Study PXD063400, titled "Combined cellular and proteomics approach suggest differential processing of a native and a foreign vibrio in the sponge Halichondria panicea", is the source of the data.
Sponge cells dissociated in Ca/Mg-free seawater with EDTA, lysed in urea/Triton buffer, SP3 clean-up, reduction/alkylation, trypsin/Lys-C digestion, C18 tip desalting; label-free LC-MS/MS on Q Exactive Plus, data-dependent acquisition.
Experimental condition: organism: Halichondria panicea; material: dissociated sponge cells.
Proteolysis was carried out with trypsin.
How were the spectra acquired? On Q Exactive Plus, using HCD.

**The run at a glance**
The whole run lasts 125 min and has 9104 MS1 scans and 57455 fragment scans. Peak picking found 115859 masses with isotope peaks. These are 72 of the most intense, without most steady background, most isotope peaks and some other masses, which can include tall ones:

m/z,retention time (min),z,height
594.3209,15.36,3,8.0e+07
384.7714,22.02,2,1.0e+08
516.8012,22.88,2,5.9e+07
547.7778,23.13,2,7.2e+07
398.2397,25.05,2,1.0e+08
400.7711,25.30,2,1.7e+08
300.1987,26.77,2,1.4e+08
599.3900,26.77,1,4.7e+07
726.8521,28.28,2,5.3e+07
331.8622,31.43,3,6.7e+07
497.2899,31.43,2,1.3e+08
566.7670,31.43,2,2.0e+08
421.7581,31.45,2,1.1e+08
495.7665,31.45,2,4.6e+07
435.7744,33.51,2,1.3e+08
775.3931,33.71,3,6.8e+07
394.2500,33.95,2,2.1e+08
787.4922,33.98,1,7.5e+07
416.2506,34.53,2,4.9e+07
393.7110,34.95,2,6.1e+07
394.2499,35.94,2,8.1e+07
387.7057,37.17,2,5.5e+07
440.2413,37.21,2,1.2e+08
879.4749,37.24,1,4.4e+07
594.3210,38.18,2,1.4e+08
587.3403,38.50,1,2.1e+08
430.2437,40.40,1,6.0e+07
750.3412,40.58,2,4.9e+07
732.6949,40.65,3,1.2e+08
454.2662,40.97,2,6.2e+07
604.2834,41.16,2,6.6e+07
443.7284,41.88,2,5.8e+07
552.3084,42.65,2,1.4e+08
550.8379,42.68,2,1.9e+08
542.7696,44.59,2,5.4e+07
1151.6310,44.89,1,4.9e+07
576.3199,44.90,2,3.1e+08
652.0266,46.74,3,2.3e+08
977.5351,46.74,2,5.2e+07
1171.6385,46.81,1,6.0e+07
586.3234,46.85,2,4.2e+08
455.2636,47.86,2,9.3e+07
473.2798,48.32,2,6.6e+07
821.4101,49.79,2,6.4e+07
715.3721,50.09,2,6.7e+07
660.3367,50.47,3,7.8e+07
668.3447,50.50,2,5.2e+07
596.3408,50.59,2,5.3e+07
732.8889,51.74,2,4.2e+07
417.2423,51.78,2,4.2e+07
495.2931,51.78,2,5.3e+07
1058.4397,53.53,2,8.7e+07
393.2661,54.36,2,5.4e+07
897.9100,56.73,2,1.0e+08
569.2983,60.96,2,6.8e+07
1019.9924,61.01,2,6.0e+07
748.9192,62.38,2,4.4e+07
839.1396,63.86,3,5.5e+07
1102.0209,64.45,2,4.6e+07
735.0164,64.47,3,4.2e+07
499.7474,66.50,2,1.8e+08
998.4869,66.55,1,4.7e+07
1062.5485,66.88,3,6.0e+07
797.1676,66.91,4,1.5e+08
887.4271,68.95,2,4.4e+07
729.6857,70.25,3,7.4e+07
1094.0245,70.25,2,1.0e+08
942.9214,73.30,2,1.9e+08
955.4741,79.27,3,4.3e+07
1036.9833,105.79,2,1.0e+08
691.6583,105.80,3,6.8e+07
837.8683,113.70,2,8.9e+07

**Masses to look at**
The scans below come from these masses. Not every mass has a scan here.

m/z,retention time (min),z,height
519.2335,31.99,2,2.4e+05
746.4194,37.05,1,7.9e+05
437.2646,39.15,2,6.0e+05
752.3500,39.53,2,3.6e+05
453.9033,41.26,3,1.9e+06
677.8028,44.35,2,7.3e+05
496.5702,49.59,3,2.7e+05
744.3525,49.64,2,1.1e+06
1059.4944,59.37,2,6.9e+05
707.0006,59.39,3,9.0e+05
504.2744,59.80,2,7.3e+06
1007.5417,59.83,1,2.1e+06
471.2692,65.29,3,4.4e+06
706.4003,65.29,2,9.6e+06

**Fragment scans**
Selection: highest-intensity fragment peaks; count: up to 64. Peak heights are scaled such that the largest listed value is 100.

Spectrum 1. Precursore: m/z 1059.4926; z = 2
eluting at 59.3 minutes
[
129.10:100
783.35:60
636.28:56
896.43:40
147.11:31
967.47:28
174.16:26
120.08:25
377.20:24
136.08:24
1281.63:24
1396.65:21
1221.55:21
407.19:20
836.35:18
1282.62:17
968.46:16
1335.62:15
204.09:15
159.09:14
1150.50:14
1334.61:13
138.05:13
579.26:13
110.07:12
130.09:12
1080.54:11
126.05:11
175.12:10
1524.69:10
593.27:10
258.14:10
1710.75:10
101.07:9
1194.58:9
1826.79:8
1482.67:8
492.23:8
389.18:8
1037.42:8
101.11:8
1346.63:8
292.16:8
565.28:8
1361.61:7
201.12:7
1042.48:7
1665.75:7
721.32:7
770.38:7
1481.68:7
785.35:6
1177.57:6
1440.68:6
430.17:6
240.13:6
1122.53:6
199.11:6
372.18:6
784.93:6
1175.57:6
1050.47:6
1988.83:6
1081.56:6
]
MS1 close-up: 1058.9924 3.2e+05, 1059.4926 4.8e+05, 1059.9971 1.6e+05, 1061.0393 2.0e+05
Sequence: KYDWQDSNLALFGSDTEK as its M+1 isotope (prob. 0.99)
Assignments: y1-H2O at 129.10 | y7 at 783.35 | y6 at 636.28 | y8 at 896.43 | y1 at 147.11 | y9 at 967.47 | imm. F at 120.08 | y3 at 377.20 | imm. Y at 136.08 | y12 at 1281.63 | y13 at 1396.65 | b10 at 1221.55 | b3 at 407.19 | b6 at 836.35 | b11 iso1 at 1335.62 | imm. W at 159.09 | b9 at 1150.50 | b11 at 1334.61 | y5 at 579.26 | y1-NH3 at 130.09 | y10 at 1080.54 | y14 at 1524.69 | b4 at 593.27 | y2-H2O at 258.14 | y15 at 1710.75 | imm. Q at 101.07 | y11 at 1194.58 | b12 iso1 at 1482.67 | y4 at 492.23 | b3-H2O at 389.18 | b8 at 1037.42 | a1 at 101.11 | b2 at 292.16 | a4 at 565.28 | b5 at 721.32 | b12 at 1481.68 | y11-NH3 at 1177.57 | precursor-NH3++ at 1050.47

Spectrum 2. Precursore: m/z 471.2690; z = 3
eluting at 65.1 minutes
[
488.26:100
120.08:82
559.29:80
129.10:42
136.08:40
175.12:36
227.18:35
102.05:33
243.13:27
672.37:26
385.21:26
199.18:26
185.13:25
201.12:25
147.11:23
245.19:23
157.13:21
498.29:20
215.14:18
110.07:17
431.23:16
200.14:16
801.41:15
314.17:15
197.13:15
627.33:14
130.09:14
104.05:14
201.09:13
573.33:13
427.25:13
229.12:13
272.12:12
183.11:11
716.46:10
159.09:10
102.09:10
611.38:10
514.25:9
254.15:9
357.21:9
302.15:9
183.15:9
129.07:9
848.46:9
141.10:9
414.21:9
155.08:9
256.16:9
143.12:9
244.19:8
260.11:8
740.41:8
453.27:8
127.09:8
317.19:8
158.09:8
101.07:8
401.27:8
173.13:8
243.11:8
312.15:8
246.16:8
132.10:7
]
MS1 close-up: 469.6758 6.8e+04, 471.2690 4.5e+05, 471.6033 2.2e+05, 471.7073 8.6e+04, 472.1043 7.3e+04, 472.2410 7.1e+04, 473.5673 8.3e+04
Sequence: LAAEILELAGNAAR (prob. 0.99)
Assignments: y5 at 488.26 | y6 at 559.29 | y1 at 175.12 | imm. E at 102.05 | y7 at 672.37 | b4 at 385.21 | b2 at 185.13 | a2 at 157.13 | b5 at 498.29 | y4 at 431.23 | y8 at 801.41 | internal AEI at 314.17 | internal AEIL at 427.25 | internal AAE at 272.12 | b6 at 611.38 | a4 at 357.21 | y4-NH3 at 414.21 | b3 at 256.16 | b7 at 740.41 | y3 at 317.19 | y1-NH3 at 158.09 | internal AGN at 243.11 | y2 at 246.16

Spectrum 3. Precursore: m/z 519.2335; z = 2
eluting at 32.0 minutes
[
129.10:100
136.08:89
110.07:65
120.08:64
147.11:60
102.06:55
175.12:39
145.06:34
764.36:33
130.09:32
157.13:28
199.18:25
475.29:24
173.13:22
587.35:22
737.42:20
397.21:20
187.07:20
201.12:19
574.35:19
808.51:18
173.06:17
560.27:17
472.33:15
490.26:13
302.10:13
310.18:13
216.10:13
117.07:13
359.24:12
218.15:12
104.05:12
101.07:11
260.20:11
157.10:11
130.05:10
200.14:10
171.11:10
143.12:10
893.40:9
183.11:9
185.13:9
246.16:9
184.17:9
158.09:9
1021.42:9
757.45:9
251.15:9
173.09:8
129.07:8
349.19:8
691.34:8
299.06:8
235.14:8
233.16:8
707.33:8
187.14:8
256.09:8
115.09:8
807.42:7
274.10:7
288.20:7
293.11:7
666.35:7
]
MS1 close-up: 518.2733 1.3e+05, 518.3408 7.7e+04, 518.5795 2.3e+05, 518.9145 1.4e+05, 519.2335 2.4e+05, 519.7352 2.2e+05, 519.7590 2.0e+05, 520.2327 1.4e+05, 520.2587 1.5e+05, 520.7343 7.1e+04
Sequence: TGDGFYSYK (prob. 0.99)
Assignments: y1-H2O at 129.10 | imm. Y at 136.08 | imm. F at 120.08 | y1 at 147.11 | y6 at 764.36 | y1-NH3 at 130.09 | y3 at 397.21 | y4 at 560.27 | y2 at 310.18 | y5 at 707.33 | b3-H2O at 256.09 | b3 at 274.10

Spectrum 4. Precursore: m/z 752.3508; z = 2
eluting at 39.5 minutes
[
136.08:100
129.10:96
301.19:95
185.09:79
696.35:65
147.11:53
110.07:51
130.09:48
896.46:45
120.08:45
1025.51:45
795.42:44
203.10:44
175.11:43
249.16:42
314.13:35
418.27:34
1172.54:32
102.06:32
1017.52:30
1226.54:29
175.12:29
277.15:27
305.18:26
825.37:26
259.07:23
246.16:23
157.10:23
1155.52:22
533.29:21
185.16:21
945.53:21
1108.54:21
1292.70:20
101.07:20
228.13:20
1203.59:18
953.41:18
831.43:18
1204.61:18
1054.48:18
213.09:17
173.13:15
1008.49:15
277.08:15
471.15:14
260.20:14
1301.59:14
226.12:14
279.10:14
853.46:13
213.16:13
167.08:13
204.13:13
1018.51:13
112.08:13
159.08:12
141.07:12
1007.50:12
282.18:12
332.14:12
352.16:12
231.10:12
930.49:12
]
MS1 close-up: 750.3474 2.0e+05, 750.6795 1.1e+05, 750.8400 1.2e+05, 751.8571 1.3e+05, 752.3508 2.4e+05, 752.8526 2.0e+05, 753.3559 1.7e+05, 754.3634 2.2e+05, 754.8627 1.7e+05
Sequence: TTEM[Oxidation]ETVYDLGTK (prob. 0.99)
Assignments: imm. Y at 136.08 | y1-H2O at 129.10 | b2-H2O at 185.09 | y6 at 696.35 | y1 at 147.11 | y1-NH3 at 130.09 | y8 at 896.46 | y9 at 1025.51 | y7 at 795.42 | b2 at 203.10 | a2 at 175.11 | b3-H2O at 314.13 | y4 at 418.27 | y10 at 1172.54 | imm. E at 102.06 | y3 at 305.18 | internal EM[Oxidation]-H2O at 259.07 | y10-NH3 at 1155.52 | y5 at 533.29 | y10-CH4SO at 1108.54 | internal TE-H2O at 213.09 | y9-NH3 at 1008.49 | internal EM[Oxidation] at 277.08 | y11 at 1301.59 | internal YD at 279.10 | internal GT at 159.08 | internal GT-H2O at 141.07 | y9-H2O at 1007.50 | b3 at 332.14 | internal TE at 231.10

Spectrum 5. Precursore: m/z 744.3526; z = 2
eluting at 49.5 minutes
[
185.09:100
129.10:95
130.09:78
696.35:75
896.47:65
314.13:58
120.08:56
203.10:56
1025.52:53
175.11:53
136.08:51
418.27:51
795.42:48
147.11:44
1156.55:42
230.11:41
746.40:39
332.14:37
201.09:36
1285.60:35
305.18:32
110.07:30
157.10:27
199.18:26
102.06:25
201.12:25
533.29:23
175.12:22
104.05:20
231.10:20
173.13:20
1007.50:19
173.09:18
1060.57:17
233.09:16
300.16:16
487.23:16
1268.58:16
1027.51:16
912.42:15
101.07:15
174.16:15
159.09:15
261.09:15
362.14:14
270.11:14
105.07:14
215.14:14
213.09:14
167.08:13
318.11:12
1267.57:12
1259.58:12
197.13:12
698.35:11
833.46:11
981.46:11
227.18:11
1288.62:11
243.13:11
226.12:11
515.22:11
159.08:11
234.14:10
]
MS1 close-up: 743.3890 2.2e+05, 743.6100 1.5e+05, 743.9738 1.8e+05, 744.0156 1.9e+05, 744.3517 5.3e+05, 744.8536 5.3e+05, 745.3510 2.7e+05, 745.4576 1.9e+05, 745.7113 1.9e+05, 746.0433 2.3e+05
Relative to scan 4, this peptide measures about 16.00 Da lighter. Recurring here: scan 4's y1, y3, y4, y5, y6, y7, y8 and y9. Moved by the same mass: that scan's y10 to 1156.55, y11 to 1285.60.
Sequence: TTEMETVYDLGTK (prob. 0.99)
Assignments: b2-H2O at 185.09 | y1-H2O at 129.10 | y1-NH3 at 130.09 | y6 at 696.35 | y8 at 896.47 | b3-H2O at 314.13 | b2 at 203.10 | y9 at 1025.52 | a2 at 175.11 | imm. Y at 136.08 | y4 at 418.27 | y7 at 795.42 | y1 at 147.11 | y10 at 1156.55 | b3 at 332.14 | y11 at 1285.60 | y3 at 305.18 | imm. E at 102.06 | internal TV at 201.12 | y5 at 533.29 | imm. M at 104.05 | internal TE at 231.10 | internal TV-CO at 173.13 | y9-H2O at 1007.50 | internal EM-CO at 233.09 | y11-NH3 at 1268.58 | internal EM at 261.09 | internal TEM at 362.14 | internal TE-H2O at 213.09 | internal GT at 159.08

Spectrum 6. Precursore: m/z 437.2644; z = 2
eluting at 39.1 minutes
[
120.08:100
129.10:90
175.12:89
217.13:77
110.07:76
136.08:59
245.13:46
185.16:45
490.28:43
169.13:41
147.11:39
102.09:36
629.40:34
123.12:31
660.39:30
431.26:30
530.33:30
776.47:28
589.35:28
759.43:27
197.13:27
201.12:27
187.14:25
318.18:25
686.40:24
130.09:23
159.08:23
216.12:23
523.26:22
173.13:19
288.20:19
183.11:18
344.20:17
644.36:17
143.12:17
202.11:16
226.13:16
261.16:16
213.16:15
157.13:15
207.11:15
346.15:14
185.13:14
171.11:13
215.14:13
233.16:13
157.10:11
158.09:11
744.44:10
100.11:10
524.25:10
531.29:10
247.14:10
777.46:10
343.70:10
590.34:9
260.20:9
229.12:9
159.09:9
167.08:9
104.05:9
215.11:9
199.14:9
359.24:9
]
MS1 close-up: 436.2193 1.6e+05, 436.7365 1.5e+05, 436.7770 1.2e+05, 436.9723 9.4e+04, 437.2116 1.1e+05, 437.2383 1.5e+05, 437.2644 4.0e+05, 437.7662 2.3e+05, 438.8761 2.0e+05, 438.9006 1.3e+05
Sequence: PFVVLGNK (prob. 0.99)
Assignments: imm. F at 120.08 | y1-H2O at 129.10 | a2 at 217.13 | b2 at 245.13 | y1 at 147.11 | y6 at 629.40 | y4 at 431.26 | y5 at 530.33 | y7 at 776.47 | y3 at 318.18 | y1-NH3 at 130.09 | b3 at 344.20 | y2 at 261.16

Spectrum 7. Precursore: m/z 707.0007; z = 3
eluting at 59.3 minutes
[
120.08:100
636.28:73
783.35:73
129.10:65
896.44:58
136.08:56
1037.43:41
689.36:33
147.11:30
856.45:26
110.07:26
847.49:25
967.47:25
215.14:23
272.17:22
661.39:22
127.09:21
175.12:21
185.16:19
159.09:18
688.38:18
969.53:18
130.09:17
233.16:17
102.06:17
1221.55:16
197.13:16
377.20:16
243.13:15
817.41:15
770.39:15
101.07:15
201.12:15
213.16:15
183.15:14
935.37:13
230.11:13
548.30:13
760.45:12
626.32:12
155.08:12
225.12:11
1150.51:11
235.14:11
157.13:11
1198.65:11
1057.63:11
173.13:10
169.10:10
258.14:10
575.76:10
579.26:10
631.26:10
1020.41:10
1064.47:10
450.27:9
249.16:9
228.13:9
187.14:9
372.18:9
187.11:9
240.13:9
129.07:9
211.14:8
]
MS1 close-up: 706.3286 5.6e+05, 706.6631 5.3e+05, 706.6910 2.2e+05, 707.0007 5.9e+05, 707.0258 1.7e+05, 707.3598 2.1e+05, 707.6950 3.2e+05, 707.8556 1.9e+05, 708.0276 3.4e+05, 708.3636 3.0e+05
Sequence: KYDWQDSNLALFGSDTEK as its M+2 isotope (prob. 0.90)
Assignments: imm. F at 120.08 | y6 at 636.28 | y7 at 783.35 | y1-H2O at 129.10 | y8 at 896.44 | imm. Y at 136.08 | b8 at 1037.43 | y1 at 147.11 | y9 at 967.47 | imm. W at 159.09 | y1-NH3 at 130.09 | imm. E at 102.06 | b10 at 1221.55 | y3 at 377.20 | imm. Q at 101.07 | b9 at 1150.51 | y2-H2O at 258.14 | b9++ at 575.76 | y5 at 579.26 | b8-NH3 at 1020.41 | internal NL at 228.13

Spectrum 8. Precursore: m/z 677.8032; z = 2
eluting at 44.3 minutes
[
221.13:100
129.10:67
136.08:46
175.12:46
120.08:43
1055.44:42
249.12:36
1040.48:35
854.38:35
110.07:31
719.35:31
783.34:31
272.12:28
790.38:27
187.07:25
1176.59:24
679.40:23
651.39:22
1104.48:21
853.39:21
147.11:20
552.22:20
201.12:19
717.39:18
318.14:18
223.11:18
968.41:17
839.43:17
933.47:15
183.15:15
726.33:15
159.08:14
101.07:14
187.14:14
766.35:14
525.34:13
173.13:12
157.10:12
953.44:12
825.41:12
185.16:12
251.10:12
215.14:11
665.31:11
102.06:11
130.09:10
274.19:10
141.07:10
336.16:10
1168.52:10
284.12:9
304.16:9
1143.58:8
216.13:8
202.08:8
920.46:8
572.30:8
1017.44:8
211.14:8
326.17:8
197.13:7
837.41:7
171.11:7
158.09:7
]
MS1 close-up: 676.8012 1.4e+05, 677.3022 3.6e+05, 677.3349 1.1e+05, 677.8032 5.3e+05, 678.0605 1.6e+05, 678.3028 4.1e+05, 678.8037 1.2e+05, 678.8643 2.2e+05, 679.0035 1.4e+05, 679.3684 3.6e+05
Sequence: TFSYAGFEM[Oxidation]QR as its M+2 isotope (prob. 0.99)
Assignments: a2 at 221.13 | imm. Y at 136.08 | y1 at 175.12 | imm. F at 120.08 | b2 at 249.12 | y9-CH4SO at 1040.48 | y7 at 854.38 | y6-CH4SO at 719.35 | y6 at 783.34 | y7-CH4SO at 790.38 | y9 at 1104.48 | b3-H2O at 318.14 | imm. Q at 101.07 | imm. E at 102.06 | b3 at 336.16 | y8 at 1017.44 | y1-NH3 at 158.09

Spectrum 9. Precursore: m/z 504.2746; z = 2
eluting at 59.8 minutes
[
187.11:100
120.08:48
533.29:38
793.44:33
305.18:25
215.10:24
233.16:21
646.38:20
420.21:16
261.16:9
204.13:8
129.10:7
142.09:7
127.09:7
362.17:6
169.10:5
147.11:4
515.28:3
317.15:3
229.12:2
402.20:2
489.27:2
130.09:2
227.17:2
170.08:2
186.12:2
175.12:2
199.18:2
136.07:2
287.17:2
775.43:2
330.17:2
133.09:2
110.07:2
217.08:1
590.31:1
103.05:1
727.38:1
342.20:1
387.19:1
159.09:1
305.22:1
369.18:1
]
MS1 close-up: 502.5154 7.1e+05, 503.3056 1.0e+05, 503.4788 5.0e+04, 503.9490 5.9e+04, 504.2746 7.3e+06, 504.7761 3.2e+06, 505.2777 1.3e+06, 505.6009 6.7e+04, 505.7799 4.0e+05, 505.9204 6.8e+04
Sequence: DVFILDTGK (prob. 0.99)
Assignments: a2 at 187.11 | imm. F at 120.08 | y5 at 533.29 | y7 at 793.44 | y3 at 305.18 | b2 at 215.10 | internal FI-CO at 233.16 | y6 at 646.38 | y4 at 420.21 | internal FI at 261.16 | y2 at 204.13 | y1-H2O at 129.10 | b3 at 362.17 | y1 at 147.11 | y5-H2O at 515.28 | internal LD at 229.12 | y4-H2O at 402.20 | internal FILD at 489.27 | y1-NH3 at 130.09 | internal IL at 227.17 | y2-H2O at 186.12 | internal IL-CO at 199.18 | y3-H2O at 287.17 | y7-H2O at 775.43 | internal LDT at 330.17 | internal DT at 217.08 | internal ILD at 342.20 | internal LDTG at 387.19

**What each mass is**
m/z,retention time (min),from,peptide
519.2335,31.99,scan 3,TGDGFYSYK
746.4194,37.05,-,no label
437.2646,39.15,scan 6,PFVVLGNK
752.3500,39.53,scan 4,TTEM[Oxidation]ETVYDLGTK
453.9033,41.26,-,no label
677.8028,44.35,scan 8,TFSYAGFEM[Oxidation]QR as its M+2 isotope
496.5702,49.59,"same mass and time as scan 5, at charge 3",TTEMETVYDLGTK
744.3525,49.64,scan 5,TTEMETVYDLGTK
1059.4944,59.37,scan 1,KYDWQDSNLALFGSDTEK as its M+1 isotope
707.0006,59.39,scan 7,KYDWQDSNLALFGSDTEK as its M+2 isotope
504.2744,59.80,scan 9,DVFILDTGK
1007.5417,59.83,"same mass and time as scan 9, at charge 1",DVFILDTGK
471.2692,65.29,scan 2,LAAEILELAGNAAR
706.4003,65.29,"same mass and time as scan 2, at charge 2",LAAEILELAGNAAR